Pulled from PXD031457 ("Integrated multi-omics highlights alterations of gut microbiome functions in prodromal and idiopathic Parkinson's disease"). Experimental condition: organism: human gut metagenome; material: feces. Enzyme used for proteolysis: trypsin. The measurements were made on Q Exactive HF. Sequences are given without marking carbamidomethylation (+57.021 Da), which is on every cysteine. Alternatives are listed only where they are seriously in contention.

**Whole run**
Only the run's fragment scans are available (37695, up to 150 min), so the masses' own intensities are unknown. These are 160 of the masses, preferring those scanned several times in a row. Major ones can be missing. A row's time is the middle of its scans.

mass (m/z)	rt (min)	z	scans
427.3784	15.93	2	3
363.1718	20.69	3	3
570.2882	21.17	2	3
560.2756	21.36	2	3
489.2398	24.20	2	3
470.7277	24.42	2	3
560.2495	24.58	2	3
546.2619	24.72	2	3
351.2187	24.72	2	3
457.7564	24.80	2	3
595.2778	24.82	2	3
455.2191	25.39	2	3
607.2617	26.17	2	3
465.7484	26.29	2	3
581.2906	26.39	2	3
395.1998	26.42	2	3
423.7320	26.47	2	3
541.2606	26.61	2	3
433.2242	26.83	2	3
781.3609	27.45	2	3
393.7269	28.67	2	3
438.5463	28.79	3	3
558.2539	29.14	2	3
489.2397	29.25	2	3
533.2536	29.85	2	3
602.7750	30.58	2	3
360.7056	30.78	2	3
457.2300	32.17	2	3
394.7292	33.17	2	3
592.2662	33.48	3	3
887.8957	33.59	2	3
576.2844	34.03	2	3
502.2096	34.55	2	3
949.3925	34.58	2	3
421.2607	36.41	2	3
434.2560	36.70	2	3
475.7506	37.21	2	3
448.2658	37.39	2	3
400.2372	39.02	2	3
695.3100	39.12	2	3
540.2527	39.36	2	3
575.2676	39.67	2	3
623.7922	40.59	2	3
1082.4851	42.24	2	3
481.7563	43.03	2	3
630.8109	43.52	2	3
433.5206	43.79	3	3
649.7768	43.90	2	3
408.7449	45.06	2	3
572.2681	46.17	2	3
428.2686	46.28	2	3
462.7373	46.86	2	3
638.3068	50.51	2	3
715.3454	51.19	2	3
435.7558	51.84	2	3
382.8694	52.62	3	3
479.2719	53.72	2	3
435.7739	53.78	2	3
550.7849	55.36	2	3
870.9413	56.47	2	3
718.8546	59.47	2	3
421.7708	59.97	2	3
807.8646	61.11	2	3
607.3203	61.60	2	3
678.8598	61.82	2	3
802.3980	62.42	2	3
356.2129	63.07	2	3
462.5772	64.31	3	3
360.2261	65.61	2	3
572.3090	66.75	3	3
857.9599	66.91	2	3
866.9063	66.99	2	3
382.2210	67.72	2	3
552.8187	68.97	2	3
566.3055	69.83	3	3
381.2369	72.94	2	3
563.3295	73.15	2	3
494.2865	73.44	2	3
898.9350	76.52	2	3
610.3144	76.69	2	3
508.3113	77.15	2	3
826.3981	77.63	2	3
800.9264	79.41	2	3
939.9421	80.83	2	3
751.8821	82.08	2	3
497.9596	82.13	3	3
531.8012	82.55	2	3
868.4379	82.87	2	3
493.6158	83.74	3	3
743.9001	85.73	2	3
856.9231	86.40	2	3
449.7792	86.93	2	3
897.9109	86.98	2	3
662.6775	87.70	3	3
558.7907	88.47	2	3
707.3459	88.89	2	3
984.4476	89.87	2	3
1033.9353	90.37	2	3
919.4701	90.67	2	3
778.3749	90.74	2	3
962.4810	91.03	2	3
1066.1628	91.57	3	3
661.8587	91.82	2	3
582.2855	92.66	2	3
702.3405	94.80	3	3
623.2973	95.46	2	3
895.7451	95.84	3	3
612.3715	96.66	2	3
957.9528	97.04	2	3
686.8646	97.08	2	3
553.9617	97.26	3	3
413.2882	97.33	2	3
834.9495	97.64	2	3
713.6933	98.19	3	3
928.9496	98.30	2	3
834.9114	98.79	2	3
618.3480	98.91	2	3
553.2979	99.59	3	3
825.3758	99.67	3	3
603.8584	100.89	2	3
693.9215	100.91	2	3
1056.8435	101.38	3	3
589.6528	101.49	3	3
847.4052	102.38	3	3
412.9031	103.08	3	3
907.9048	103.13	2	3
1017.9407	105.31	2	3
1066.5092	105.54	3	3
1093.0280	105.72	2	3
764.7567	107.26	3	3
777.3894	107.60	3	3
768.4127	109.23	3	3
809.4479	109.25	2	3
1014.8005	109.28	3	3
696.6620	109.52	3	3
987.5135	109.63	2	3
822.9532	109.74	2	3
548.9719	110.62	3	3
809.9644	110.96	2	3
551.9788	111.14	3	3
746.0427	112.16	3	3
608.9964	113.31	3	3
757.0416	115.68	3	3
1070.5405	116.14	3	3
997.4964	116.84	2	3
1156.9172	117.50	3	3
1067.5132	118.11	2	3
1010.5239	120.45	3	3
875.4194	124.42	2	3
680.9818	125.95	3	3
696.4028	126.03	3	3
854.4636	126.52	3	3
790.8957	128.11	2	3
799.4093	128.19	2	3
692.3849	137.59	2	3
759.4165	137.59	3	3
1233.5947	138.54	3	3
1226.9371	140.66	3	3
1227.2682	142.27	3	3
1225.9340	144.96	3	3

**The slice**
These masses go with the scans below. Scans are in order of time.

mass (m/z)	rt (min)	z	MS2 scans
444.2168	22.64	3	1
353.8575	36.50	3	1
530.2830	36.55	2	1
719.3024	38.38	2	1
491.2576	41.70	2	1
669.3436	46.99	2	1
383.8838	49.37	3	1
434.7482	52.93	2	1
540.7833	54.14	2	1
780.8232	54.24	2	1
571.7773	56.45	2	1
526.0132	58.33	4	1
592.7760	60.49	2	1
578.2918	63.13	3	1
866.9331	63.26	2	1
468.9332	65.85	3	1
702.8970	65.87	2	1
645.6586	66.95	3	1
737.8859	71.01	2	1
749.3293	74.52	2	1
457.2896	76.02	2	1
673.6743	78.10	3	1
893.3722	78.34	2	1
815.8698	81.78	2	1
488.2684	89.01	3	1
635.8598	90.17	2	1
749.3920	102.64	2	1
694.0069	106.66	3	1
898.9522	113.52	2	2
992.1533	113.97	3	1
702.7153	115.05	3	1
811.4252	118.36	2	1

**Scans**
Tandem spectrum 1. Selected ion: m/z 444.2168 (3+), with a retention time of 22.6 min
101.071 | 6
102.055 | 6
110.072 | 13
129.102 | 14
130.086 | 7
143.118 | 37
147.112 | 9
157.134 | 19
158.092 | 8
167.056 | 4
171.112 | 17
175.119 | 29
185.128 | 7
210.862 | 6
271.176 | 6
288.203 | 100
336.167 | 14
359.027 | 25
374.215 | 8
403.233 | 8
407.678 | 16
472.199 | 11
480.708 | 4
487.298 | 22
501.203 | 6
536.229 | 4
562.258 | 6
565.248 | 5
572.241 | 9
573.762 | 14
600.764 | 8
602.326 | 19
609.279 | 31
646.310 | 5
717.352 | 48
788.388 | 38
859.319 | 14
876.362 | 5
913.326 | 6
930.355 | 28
Proposed peptide: LANRDDNEDLR (0.99)
Labelled peaks: 102.055 = immonium E, 157.134 = a2, 158.092 = y1-NH3, 175.119 = y1, 185.128 = b2, 271.176 = a3, 288.203 = y2, 403.233 = y3, 501.203 = int NRDD, 565.248 = y9-NH3++, 573.762 = y9++, 600.764 = y10-NH3++, 609.279 = y10++, 646.310 = y5, 876.362 = y7

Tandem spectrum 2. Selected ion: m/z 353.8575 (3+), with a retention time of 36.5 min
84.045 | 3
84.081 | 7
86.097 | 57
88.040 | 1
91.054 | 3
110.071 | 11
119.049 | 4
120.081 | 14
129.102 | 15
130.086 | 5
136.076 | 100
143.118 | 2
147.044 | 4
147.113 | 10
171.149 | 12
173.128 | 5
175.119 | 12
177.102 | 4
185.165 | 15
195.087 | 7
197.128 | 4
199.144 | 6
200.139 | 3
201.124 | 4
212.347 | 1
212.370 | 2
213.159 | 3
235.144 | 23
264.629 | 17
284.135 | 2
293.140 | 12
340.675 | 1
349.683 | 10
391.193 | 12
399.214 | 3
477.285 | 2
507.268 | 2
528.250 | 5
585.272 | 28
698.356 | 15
Proposed peptide: YVVLGHSER (0.99)
Labelled peaks: 84.045 = immonium E-H2O, 86.097 = immonium L/I, 110.071 = immonium H, 136.076 = immonium Y, 171.149 = int VV-CO, 175.119 = y1, 185.165 = int VL-CO, 195.087 = int GH, 199.144 = int VV, 213.159 = int VL, 235.144 = a2, 264.629 = y4++, 284.135 = y5-H2O++, 293.140 = y5++, 340.675 = y6-H2O++, 349.683 = y6++, 391.193 = y3, 399.214 = y7++, 528.250 = y4, 585.272 = y5, 698.356 = y6

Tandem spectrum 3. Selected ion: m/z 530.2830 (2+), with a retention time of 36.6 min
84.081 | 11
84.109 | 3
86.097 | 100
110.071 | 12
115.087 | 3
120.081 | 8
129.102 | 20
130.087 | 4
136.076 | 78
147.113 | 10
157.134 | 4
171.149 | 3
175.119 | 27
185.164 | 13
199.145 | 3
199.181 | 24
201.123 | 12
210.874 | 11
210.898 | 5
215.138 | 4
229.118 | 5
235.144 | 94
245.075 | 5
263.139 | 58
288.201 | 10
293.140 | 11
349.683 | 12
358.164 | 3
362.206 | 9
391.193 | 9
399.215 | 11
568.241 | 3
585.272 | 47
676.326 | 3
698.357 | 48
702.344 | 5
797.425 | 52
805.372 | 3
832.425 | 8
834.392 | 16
The same neutral mass as scan 2, at another charge and at about the same time. The peaks in common include scan 2's y1, y3, y5, y5++, y6, y6++ and y7++.
Proposed peptide: YVVLGHSER (0.98)
Labelled peaks: 86.097 = immonium L/I, 110.071 = immonium H, 136.076 = immonium Y, 171.149 = int VV-CO, 175.119 = y1, 199.145 = int VV, 235.144 = a2, 263.139 = b2, 293.140 = y5++, 349.683 = y6++, 362.206 = b3, 391.193 = y3, 399.215 = y7++, 568.241 = y5-NH3, 585.272 = y5, 698.357 = y6, 797.425 = y7

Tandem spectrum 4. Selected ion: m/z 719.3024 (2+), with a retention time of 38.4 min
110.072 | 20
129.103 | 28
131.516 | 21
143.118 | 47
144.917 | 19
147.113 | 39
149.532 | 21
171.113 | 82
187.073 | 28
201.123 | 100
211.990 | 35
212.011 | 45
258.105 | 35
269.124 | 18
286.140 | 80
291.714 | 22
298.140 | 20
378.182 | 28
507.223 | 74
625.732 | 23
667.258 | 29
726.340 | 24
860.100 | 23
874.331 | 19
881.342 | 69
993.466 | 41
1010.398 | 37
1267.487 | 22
Proposed peptide: VADAAEDVCECAK (0.99)
Labelled peaks: 129.103 = y1-H2O, 143.118 = a2, 147.113 = y1, 171.113 = b2, 187.073 = int AD, 201.123 = y2-NH3, 286.140 = b3, 378.182 = y3, 507.223 = y4, 625.732 = y11-NH3++, 667.258 = y5, 881.342 = y7, 1010.398 = y8, 1267.487 = y11

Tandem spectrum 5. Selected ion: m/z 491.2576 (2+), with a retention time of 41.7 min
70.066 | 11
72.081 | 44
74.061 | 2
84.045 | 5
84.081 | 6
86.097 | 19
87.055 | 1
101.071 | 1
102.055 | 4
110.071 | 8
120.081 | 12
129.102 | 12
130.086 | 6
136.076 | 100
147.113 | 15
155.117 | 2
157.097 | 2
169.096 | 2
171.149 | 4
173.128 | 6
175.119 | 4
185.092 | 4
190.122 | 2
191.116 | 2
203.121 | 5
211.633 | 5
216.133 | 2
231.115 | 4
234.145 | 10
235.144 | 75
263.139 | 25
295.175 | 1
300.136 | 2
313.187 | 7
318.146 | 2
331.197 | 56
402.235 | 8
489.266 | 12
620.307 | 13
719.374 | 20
Proposed peptide: YVVMSAPSK (0.99)
Labelled peaks: 70.066 = immonium P, 72.081 = immonium V, 84.081 = immonium K-NH3, 129.102 = y1-H2O, 130.086 = y1-NH3, 136.076 = immonium Y, 147.113 = y1, 157.097 = int PS-CO, 169.096 = int AP, 185.092 = int PS, 203.121 = int VM-CO, 216.133 = y2-H2O, 231.115 = int VM, 234.145 = y2, 235.144 = a2, 263.139 = b2, 300.136 = int VMS-H2O, 313.187 = y3-H2O, 318.146 = int VMS, 331.197 = y3, 402.235 = y4, 489.266 = y5, 620.307 = y6, 719.374 = y7

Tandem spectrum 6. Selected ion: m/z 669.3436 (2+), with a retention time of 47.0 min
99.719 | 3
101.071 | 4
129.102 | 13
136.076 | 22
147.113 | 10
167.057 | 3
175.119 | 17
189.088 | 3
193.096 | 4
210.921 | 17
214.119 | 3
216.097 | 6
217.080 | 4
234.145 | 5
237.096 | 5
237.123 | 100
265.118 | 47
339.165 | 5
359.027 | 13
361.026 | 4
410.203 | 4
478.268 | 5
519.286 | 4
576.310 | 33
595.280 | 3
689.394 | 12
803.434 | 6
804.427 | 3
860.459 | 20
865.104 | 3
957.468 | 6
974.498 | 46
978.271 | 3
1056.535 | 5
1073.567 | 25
Proposed peptide: TYVNGNLGSGTVR (0.99)
Labelled peaks: 136.076 = immonium Y, 175.119 = y1, 214.119 = int VN, 237.123 = a2, 265.118 = b2, 519.286 = y5, 576.310 = y6, 689.394 = y7, 803.434 = y8, 860.459 = y9, 957.468 = y10-NH3, 974.498 = y10, 1056.535 = y11-NH3, 1073.567 = y11

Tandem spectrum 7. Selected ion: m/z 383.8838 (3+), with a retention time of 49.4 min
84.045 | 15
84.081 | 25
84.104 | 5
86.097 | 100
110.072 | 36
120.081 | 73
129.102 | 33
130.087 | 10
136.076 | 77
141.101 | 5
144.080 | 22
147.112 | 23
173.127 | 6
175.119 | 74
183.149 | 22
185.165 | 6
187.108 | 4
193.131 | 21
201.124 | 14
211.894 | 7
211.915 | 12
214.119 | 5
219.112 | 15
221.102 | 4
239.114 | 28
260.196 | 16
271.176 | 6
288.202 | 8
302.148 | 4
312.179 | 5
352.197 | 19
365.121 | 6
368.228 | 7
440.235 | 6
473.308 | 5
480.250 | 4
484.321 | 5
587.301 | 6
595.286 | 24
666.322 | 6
Proposed peptide: THLQDAVPIR (0.99)
Labelled peaks: 84.045 = immonium Q-NH3, 86.097 = immonium L/I, 110.072 = immonium H, 175.119 = y1, 193.131 = y3++, 221.102 = b2-H2O, 239.114 = b2, 271.176 = y2-NH3, 288.202 = y2, 352.197 = b3, 368.228 = y3-NH3, 480.250 = b4, 484.321 = y4, 595.286 = b5, 666.322 = b6

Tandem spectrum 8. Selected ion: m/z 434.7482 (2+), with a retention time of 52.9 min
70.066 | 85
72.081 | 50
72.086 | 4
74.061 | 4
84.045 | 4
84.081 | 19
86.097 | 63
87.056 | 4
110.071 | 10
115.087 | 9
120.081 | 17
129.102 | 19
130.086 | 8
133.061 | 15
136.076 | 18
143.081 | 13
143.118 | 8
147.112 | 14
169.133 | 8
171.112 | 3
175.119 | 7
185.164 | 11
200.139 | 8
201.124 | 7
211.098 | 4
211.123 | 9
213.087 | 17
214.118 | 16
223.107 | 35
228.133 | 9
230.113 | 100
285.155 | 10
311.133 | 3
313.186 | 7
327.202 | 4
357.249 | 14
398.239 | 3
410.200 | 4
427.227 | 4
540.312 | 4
Proposed peptide: AAAVNIVPN (0.99)
Labelled peaks: 70.066 = immonium P, 72.081 = immonium V, 86.097 = immonium L/I, 87.056 = immonium N, 115.087 = a2, 133.061 = y1, 143.081 = b2, 143.118 = int AV-CO, 171.112 = int AV, 200.139 = int NI-CO, 213.087 = y2-NH3, 214.118 = b3, 228.133 = int NI, 230.113 = y2, 285.155 = int AVN, 313.186 = b4, 327.202 = int VNI, 398.239 = int AVNI, 410.200 = b5-NH3, 427.227 = b5, 540.312 = b6

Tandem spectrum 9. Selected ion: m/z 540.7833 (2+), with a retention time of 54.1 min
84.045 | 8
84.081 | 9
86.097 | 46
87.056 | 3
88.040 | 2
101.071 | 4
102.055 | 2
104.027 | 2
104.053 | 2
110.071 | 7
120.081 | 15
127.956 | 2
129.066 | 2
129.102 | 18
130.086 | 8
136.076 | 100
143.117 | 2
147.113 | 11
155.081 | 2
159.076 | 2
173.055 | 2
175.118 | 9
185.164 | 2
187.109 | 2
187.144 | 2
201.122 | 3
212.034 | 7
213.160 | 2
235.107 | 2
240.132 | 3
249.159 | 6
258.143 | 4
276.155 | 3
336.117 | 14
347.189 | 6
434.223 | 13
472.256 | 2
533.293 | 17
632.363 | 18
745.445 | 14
Proposed peptide: DGYLVVSAEK (0.99)
Labelled peaks: 84.045 = immonium E-H2O, 84.081 = immonium K-NH3, 86.097 = immonium L/I, 88.040 = a1, 102.055 = immonium E, 129.102 = y1-H2O, 130.086 = y1-NH3, 136.076 = immonium Y, 147.113 = y1, 159.076 = int SA, 173.055 = b2, 185.164 = int LV-CO, 187.109 = int VS, 213.160 = int LV, 258.143 = y2-H2O, 276.155 = y2, 336.117 = b3, 347.189 = y3, 434.223 = y4, 533.293 = y5, 632.363 = y6, 745.445 = y7

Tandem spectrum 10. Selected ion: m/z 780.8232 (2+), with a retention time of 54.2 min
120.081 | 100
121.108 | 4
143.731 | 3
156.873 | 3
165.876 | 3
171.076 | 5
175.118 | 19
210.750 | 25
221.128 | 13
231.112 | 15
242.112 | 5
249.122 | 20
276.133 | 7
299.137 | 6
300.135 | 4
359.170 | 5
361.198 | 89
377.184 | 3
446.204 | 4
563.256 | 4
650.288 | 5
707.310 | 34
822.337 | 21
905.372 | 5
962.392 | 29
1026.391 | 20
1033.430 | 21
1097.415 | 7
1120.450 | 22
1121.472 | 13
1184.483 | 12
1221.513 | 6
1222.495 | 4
Proposed peptide: GAFTSAGM(+15.99)DGSSDWR (0.99)
Labelled peaks: 120.081 = immonium F, 175.118 = y1, 221.128 = int FT-CO, 231.112 = int FT-H2O, 249.122 = int FT, 276.133 = b3, 359.170 = b4-H2O, 361.198 = y2, 377.184 = b4, 446.204 = b5-H2O, 563.256 = y4, 650.288 = y5, 707.310 = y6, 822.337 = y7, 905.372 = y8-CH4SO, 962.392 = y9-CH4SO, 1026.391 = y9, 1033.430 = y10-CH4SO, 1221.513 = y12-CH4SO

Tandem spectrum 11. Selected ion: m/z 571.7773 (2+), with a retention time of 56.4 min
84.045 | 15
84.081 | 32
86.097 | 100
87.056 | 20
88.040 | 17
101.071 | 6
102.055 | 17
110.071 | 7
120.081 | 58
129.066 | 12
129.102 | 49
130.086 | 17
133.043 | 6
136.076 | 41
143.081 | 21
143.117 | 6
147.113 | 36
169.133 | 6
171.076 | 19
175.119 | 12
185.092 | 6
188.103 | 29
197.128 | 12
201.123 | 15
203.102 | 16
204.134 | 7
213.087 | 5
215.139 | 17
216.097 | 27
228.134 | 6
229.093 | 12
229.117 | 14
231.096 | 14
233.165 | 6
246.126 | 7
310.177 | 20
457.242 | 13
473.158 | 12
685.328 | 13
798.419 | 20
Proposed peptide: NTELNNFYK (0.99)
Labelled peaks: 84.045 = immonium E-H2O, 84.081 = immonium K-NH3, 86.097 = immonium L/I, 87.056 = a1, 102.055 = immonium E, 120.081 = immonium F, 129.102 = y1-H2O, 130.086 = y1-NH3, 136.076 = immonium Y, 147.113 = y1, 188.103 = a2, 203.102 = int TE-CO, 213.087 = int TE-H2O, 216.097 = b2, 228.134 = int LN, 229.093 = int NN, 231.096 = int TE, 310.177 = y2, 457.242 = y3, 685.328 = y5, 798.419 = y6

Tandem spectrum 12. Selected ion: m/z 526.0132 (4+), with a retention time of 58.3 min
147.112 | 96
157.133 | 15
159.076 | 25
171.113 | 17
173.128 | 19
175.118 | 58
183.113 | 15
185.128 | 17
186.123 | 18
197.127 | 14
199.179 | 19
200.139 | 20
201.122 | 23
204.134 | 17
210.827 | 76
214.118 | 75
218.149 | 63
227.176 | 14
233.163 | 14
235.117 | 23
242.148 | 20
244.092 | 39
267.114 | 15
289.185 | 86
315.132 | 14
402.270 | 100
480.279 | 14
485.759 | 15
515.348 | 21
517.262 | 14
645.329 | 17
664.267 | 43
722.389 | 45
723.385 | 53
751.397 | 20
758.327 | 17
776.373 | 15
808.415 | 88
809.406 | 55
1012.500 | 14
Proposed peptide: GTNEALEHPHAGGEDALLAAK (0.90)
Labelled peaks: 147.112 = y1, 159.076 = b2, 200.139 = y2-H2O, 201.122 = y2-NH3, 218.149 = y2, 244.092 = int GGE, 289.185 = y3, 402.270 = y4, 515.348 = y5, 758.327 = b15++

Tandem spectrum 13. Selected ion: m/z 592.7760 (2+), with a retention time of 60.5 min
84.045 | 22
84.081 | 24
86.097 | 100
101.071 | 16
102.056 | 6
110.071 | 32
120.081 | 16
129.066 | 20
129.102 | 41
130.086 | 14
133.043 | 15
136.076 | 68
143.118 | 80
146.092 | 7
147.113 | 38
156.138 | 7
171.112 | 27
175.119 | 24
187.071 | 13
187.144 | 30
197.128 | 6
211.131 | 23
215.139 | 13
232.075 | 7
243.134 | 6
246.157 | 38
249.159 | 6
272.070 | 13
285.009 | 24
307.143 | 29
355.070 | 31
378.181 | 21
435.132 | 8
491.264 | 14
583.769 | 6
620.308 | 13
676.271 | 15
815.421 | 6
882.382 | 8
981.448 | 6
Proposed peptide: QCYLEIACK (0.99)
Labelled peaks: 84.045 = immonium E-H2O, 84.081 = immonium K-NH3, 86.097 = immonium L/I, 101.071 = a1, 102.056 = immonium E, 129.102 = y1-H2O, 130.086 = y1-NH3, 133.043 = immonium C(cam), 136.076 = immonium Y, 147.113 = y1, 272.070 = b2-NH3, 307.143 = y2, 378.181 = y3, 435.132 = b3-NH3, 491.264 = y4, 583.769 = precursor-H2O++, 620.308 = y5, 676.271 = b5-H2O

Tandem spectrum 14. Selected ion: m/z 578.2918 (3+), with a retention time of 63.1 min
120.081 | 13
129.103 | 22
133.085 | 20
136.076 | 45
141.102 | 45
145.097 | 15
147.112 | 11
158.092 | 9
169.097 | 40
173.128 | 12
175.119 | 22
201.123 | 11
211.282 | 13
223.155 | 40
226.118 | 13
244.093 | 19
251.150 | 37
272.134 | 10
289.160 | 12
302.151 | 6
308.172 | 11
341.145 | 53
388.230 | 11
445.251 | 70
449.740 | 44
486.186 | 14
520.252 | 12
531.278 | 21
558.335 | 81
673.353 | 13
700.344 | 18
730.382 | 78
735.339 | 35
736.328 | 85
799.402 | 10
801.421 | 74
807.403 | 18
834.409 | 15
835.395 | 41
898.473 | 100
Proposed peptide: HLGPDTDVPAGDIGVGGR (0.99)
Labelled peaks: 141.102 = int PA-CO, 158.092 = y1-NH3, 169.097 = int PA, 175.119 = y1, 223.155 = a2, 226.118 = int PAG, 244.093 = int AGD, 251.150 = b2, 272.134 = y3-NH3, 289.160 = y3, 302.151 = b6-H2O++, 308.172 = b3, 341.145 = int PAGD, 388.230 = y4, 445.251 = y5, 449.740 = y10++, 520.252 = b5, 558.335 = y6, 730.382 = y8, 736.328 = b7, 801.421 = y9, 807.403 = a8, 835.395 = b8, 898.473 = y10

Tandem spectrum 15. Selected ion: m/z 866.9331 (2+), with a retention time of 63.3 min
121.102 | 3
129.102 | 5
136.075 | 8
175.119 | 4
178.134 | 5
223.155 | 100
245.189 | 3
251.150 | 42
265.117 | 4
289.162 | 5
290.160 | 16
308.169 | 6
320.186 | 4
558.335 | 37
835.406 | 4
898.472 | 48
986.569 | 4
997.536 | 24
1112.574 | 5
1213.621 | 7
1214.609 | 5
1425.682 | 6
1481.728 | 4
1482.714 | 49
The same neutral mass as scan 14, at another charge and at about the same time. The peaks in common include that scan's b2, b3, b8, y1, y3, y6 and y10.
Proposed peptide: HLGPDTDVPAGDIGVGGR (0.99)
Labelled peaks: 175.119 = y1, 223.155 = a2, 251.150 = b2, 289.162 = y3, 290.160 = b3-H2O, 308.169 = b3, 558.335 = y6, 835.406 = b8, 898.472 = y10, 997.536 = y11, 1112.574 = y12, 1213.621 = y13, 1425.682 = y15, 1482.714 = y16

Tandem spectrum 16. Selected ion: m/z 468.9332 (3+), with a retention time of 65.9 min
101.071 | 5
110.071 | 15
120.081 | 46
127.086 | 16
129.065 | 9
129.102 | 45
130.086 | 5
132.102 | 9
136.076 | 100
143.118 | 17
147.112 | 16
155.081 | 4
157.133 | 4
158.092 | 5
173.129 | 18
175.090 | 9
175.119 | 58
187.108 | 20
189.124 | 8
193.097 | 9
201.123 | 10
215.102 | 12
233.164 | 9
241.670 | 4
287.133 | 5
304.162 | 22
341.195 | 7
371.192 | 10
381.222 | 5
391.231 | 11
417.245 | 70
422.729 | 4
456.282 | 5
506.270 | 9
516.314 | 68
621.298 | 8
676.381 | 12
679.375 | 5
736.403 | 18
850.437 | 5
Proposed peptide: LKDVVNGYVLER (0.98)
Labelled peaks: 136.076 = immonium Y, 158.092 = y1-NH3, 175.119 = y1, 187.108 = int DV-CO, 215.102 = int DV, 287.133 = y2-NH3, 304.162 = y2, 417.245 = y3, 456.282 = b4, 516.314 = y4, 679.375 = y5, 736.403 = y6, 850.437 = y7

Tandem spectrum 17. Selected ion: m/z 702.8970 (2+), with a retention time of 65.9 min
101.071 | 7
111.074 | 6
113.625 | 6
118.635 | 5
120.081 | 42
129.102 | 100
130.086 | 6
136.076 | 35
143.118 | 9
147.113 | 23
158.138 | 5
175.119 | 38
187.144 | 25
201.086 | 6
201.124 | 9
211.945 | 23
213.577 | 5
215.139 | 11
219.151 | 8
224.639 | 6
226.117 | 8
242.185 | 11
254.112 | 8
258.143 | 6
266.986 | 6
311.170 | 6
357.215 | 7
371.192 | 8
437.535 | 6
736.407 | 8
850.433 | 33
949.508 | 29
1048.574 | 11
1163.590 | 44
Same neutral mass as scan 16, at another charge and at about the same time. The peaks in common include scan 16's y1, y6 and y7.
Proposed peptide: LKDVVNGYVLER (0.99)
Labelled peaks: 136.076 = immonium Y, 175.119 = y1, 242.185 = b2, 357.215 = b3, 736.407 = y6, 850.433 = y7, 949.508 = y8, 1048.574 = y9, 1163.590 = y10

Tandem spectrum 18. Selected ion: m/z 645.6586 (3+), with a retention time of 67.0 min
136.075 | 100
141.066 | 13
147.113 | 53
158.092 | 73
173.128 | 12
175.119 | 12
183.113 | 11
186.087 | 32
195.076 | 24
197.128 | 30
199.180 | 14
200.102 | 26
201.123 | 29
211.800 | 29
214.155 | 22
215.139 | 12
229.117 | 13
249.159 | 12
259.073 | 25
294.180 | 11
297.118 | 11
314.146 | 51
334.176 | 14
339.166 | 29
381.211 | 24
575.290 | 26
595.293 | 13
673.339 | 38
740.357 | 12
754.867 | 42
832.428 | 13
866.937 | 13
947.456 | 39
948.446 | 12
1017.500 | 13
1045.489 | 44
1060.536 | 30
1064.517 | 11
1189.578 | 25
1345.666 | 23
Proposed peptide: NAQLYGVEIDKEGHSFK (0.99)
Labelled peaks: 136.075 = immonium Y, 147.113 = y1, 158.092 = a2, 186.087 = b2, 200.102 = int AQ, 201.123 = int VE-CO, 229.117 = int VE, 294.180 = y2, 297.118 = b3-NH3, 314.146 = b3, 334.176 = int LYG, 381.211 = y3, 575.290 = y5, 595.293 = y10++, 673.339 = y12++, 754.867 = y13++, 832.428 = y7, 947.456 = y8, 1060.536 = y9, 1189.578 = y10, 1345.666 = y12

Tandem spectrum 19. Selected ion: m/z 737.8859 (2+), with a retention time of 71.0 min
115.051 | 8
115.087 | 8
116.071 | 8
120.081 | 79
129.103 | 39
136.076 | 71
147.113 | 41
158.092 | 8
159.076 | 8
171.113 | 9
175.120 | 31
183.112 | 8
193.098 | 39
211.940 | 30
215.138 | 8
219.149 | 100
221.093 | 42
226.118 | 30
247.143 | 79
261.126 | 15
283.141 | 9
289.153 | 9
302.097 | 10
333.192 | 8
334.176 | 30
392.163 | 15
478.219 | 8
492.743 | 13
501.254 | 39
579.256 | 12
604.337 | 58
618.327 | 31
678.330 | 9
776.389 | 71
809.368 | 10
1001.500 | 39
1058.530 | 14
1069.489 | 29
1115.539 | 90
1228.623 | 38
Proposed peptide: unidentified

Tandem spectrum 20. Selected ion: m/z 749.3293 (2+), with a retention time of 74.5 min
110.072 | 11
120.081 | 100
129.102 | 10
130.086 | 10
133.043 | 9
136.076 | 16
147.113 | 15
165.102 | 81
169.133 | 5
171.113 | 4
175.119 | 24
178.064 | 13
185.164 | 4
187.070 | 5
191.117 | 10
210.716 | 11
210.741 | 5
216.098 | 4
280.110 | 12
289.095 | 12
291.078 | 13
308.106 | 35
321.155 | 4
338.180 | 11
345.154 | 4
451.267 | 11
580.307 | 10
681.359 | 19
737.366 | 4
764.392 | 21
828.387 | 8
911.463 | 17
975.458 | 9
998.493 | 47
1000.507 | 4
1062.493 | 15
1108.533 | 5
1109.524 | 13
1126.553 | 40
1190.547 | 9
Proposed peptide: FCQSFM(+15.99)TELYR (0.99)
Labelled peaks: 120.081 = immonium F, 133.043 = immonium C(cam), 136.076 = immonium Y, 175.119 = y1, 216.098 = int QS, 280.110 = a2, 289.095 = int CQ, 308.106 = b2, 321.155 = y2-NH3, 338.180 = y2, 451.267 = y3, 580.307 = y4, 681.359 = y5, 764.392 = y6-CH4SO, 828.387 = y6, 911.463 = y7-CH4SO, 975.458 = y7, 998.493 = y8-CH4SO, 1062.493 = y8, 1126.553 = y9-CH4SO, 1190.547 = y9

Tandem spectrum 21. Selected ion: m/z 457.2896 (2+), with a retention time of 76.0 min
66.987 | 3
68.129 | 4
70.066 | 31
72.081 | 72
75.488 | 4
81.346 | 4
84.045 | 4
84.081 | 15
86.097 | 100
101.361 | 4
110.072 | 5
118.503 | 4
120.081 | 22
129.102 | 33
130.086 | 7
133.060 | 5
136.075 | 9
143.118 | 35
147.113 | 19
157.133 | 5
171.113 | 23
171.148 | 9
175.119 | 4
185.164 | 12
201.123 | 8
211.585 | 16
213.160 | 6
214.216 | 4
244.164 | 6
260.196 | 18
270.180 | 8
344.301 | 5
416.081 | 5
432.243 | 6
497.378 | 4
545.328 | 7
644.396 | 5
Proposed peptide: GLVVIGDIK (0.99)
Labelled peaks: 72.081 = immonium V, 84.081 = immonium K-NH3, 86.097 = immonium L/I, 129.102 = y1-H2O, 130.086 = y1-NH3, 143.118 = a2, 147.113 = y1, 171.113 = b2, 185.164 = int LV-CO, 213.160 = int LV, 260.196 = y2, 270.180 = b3, 432.243 = y4, 545.328 = y5, 644.396 = y6

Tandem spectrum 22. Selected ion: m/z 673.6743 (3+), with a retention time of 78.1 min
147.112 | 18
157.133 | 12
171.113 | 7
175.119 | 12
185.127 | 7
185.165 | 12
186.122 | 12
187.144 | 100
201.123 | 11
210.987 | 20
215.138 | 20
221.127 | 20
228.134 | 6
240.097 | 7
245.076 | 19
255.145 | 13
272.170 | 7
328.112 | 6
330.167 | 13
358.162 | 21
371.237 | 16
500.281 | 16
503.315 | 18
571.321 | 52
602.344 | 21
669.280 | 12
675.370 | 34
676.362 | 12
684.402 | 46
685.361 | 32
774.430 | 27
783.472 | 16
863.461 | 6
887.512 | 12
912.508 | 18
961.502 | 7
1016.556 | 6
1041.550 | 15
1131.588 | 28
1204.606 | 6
Proposed peptide: EQGKEDKYEEVLAEVPR (0.99)
Labelled peaks: 175.119 = y1, 186.122 = y3++, 240.097 = b2-H2O, 255.145 = y2-NH3, 272.170 = y2, 358.162 = int EEV, 371.237 = y3, 500.281 = y4, 571.321 = y5, 669.280 = b6-H2O, 684.402 = y6, 783.472 = y7, 912.508 = y8, 1041.550 = y9, 1204.606 = y10

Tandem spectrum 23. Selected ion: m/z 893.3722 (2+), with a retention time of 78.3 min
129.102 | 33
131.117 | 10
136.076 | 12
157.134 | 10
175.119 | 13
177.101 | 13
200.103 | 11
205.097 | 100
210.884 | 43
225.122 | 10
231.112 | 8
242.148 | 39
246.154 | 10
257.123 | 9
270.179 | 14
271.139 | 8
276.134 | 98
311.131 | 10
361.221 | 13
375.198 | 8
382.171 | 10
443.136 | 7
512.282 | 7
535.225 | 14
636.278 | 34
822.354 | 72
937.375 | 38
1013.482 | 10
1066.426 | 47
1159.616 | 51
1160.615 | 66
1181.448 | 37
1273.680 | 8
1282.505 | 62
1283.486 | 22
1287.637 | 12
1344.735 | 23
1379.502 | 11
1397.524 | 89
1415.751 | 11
Proposed peptide: FGALDTDEDWTCEAR (0.99)
Labelled peaks: 175.119 = y1, 177.101 = a2, 205.097 = b2, 242.148 = int GAL, 246.154 = y2, 276.134 = b3, 375.198 = y3, 535.225 = y4, 636.278 = y5, 822.354 = y6, 937.375 = y7, 1066.426 = y8, 1181.448 = y9, 1282.505 = y10, 1379.502 = y11-H2O, 1397.524 = y11

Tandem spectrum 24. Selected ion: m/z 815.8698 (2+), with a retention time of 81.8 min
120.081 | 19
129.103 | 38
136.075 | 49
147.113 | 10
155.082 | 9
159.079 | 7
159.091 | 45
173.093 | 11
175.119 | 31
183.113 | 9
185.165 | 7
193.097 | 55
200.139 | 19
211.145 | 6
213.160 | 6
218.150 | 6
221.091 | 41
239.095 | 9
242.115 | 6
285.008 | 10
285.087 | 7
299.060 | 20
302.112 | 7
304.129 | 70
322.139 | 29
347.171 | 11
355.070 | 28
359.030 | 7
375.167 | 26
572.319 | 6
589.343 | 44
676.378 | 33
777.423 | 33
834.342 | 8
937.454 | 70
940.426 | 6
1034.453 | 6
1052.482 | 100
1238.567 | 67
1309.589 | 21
Proposed peptide: GYTAWDCTSPAFVR (0.99)
Labelled peaks: 120.081 = immonium F, 136.075 = immonium Y, 155.082 = int TA-H2O, 159.091 = immonium W, 173.093 = int TA, 175.119 = y1, 193.097 = a2, 221.091 = b2, 302.112 = int WD, 304.129 = b3-H2O, 322.139 = b3, 375.167 = b4-H2O, 572.319 = y5-NH3, 589.343 = y5, 676.378 = y6, 777.423 = y7, 937.454 = y8, 1052.482 = y9, 1238.567 = y10, 1309.589 = y11

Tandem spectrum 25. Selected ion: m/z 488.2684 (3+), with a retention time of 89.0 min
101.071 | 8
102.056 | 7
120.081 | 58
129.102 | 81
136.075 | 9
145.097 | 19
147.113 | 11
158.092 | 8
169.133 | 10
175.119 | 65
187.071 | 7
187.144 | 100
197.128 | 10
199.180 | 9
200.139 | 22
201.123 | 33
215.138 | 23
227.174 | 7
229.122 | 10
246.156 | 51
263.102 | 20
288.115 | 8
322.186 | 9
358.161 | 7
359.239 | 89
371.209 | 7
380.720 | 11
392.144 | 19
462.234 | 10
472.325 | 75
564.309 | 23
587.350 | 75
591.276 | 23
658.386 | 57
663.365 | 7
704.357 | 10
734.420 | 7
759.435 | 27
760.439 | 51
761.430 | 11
Proposed peptide: AKFDELTADLIAR (0.99)
Labelled peaks: 102.056 = immonium E, 120.081 = immonium F, 158.092 = y1-NH3, 175.119 = y1, 187.071 = int AD, 187.144 = int LT-CO, 197.128 = int LT-H2O, 199.180 = int LI-CO, 200.139 = b2, 215.138 = int LT, 227.174 = int LI, 246.156 = y2, 263.102 = int FD, 358.161 = int DEL, 359.239 = y3, 392.144 = int FDE, 462.234 = b4, 472.325 = y4, 587.350 = y5, 591.276 = b5, 658.386 = y6, 704.357 = b6, 759.435 = y7

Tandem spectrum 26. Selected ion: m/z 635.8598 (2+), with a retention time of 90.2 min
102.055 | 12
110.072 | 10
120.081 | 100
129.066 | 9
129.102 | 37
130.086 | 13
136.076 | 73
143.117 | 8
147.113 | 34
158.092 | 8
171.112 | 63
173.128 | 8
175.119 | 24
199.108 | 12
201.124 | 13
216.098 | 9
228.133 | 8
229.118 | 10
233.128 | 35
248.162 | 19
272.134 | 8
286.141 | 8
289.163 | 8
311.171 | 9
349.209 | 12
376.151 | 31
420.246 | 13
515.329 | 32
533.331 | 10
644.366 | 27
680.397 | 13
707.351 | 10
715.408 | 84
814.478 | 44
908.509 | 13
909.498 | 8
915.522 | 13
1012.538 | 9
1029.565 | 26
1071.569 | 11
Proposed peptide: AGINTVAELINR (0.99)
Labelled peaks: 102.055 = immonium E, 129.066 = b2, 158.092 = y1-NH3, 175.119 = y1, 272.134 = y2-NH3, 289.163 = y2, 515.329 = y4, 644.366 = y5, 715.408 = y6, 814.478 = y7, 915.522 = y8, 1012.538 = y9-NH3, 1029.565 = y9

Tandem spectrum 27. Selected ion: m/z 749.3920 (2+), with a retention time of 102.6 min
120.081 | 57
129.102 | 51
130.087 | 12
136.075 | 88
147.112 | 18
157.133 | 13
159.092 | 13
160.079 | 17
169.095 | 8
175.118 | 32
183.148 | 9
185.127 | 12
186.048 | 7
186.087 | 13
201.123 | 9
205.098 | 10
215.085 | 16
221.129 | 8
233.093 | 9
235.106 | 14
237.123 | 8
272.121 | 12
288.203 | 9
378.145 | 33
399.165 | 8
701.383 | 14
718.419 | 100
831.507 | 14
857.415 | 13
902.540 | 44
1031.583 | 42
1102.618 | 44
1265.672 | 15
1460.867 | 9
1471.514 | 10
Proposed peptide: MTYAEALPLYGLR (0.99)
Labelled peaks: 136.075 = immonium Y, 157.133 = int AL-CO, 175.118 = y1, 185.127 = int AL, 205.098 = a2, 215.085 = b2-H2O, 233.093 = b2, 235.106 = int YA, 272.121 = int AEA, 288.203 = y2, 378.145 = b3-H2O, 718.419 = y6, 831.507 = y7, 902.540 = y8, 1031.583 = y9, 1102.618 = y10, 1265.672 = y11

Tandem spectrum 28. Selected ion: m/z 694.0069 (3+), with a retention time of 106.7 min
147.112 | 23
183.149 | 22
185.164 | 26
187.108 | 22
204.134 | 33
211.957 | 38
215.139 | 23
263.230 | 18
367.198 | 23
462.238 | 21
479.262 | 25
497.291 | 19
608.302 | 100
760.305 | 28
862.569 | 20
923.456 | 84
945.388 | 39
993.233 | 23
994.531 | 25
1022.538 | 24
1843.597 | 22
Proposed peptide: EVLHEPFAVINADDYYGK (0.99)
Labelled peaks: 147.112 = y1, 187.108 = y2-NH3, 204.134 = y2, 367.198 = y3, 462.238 = b8++, 479.262 = b4, 608.302 = b5, 760.305 = y6, 923.456 = b8, 945.388 = y8, 994.531 = a9, 1022.538 = b9

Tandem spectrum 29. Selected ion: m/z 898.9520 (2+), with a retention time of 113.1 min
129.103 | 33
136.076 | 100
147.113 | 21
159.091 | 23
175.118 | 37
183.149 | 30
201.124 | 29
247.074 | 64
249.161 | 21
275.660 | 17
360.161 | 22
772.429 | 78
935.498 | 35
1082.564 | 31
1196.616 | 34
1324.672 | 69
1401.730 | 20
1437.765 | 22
Proposed peptide: MDILGANFYGAVEQIR (0.99)
Labelled peaks: 136.076 = immonium Y, 175.118 = y1, 247.074 = b2, 360.161 = b3, 772.429 = y7, 935.498 = y8, 1082.564 = y9, 1196.616 = y10, 1324.672 = y12, 1437.765 = y13

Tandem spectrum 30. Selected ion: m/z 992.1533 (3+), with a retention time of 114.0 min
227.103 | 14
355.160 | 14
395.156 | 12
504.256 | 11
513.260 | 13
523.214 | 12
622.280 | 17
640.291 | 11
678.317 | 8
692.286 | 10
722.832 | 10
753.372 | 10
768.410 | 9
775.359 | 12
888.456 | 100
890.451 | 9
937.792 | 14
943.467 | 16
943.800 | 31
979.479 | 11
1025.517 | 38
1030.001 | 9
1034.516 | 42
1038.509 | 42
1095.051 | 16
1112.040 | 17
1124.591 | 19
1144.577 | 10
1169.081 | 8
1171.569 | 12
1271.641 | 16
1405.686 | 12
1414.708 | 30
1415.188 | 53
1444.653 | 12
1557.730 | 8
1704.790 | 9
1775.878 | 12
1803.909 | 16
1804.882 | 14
Proposed peptide: QSIFAQEYLKSLKGSLESDNTGMHYK (0.30); else DANGINSNATSASLQLTQSIFDM(+15.99)SKWR as its M+3 isotope (0.15)
More than one sequence is compatible with the scan.
Labelled peaks (top candidate): 775.359 = y14-NH3++, 1405.686 = b25-H2O++, 1414.708 = b25++, 1415.188 = y25-NH3++

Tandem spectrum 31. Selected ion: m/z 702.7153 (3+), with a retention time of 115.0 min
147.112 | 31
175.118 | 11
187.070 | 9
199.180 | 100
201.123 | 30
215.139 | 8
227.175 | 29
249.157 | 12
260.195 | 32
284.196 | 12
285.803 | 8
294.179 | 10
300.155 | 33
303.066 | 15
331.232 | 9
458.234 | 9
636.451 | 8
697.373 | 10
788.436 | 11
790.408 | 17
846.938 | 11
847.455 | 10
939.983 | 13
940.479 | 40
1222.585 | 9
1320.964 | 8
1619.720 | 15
Proposed peptide: LLGEIADYFRPIQEEALK as its M+1 isotope (0.90)
Labelled peaks: 147.112 = y1, 187.070 = int GE, 199.180 = a2, 227.175 = b2, 260.195 = y2, 284.196 = b3, 300.155 = int LGE, 331.232 = y3, 697.373 = y11++, 790.408 = y13++, 846.938 = y14++, 939.983 = y16++, 940.479 = y16++ isotope

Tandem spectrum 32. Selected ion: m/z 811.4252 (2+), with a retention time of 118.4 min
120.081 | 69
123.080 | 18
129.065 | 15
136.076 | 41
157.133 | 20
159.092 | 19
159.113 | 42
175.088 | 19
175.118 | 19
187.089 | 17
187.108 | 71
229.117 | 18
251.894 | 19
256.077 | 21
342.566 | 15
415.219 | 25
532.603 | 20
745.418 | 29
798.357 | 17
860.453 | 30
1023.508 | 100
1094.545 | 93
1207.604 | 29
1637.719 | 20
Proposed peptide: SVIDIAYDISEGLAR (0.99)
Labelled peaks: 136.076 = immonium Y, 159.113 = a2, 175.118 = y1, 187.108 = b2, 229.117 = int ID, 415.219 = b4, 745.418 = y7, 860.453 = y8, 1023.508 = y9, 1094.545 = y10

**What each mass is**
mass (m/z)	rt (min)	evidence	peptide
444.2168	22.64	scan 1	LANRDDNEDLR
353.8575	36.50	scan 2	YVVLGHSER
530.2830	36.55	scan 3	YVVLGHSER
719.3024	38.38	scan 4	VADAAEDVCECAK
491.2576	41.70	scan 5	YVVMSAPSK
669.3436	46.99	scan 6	TYVNGNLGSGTVR
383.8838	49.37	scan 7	THLQDAVPIR
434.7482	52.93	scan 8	AAAVNIVPN
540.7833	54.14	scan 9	DGYLVVSAEK
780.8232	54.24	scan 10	GAFTSAGM(+15.99)DGSSDWR
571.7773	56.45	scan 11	NTELNNFYK
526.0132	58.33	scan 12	GTNEALEHPHAGGEDALLAAK
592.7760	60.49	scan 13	QCYLEIACK
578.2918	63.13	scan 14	HLGPDTDVPAGDIGVGGR
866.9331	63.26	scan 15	HLGPDTDVPAGDIGVGGR
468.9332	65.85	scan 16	LKDVVNGYVLER
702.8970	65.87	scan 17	LKDVVNGYVLER
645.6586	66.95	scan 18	NAQLYGVEIDKEGHSFK
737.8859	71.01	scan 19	unknown
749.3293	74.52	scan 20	FCQSFM(+15.99)TELYR
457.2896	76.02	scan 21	GLVVIGDIK
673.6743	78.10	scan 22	EQGKEDKYEEVLAEVPR
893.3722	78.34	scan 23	FGALDTDEDWTCEAR
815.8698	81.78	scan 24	GYTAWDCTSPAFVR
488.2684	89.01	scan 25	AKFDELTADLIAR
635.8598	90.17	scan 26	AGINTVAELINR
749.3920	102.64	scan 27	MTYAEALPLYGLR
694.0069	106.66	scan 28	EVLHEPFAVINADDYYGK
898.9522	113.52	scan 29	MDILGANFYGAVEQIR
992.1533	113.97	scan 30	QSIFAQEYLKSLKGSLESDNTGMHYK (only a guess)
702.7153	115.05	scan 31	LLGEIADYFRPIQEEALK as its M+1 isotope
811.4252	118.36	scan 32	SVIDIAYDISEGLAR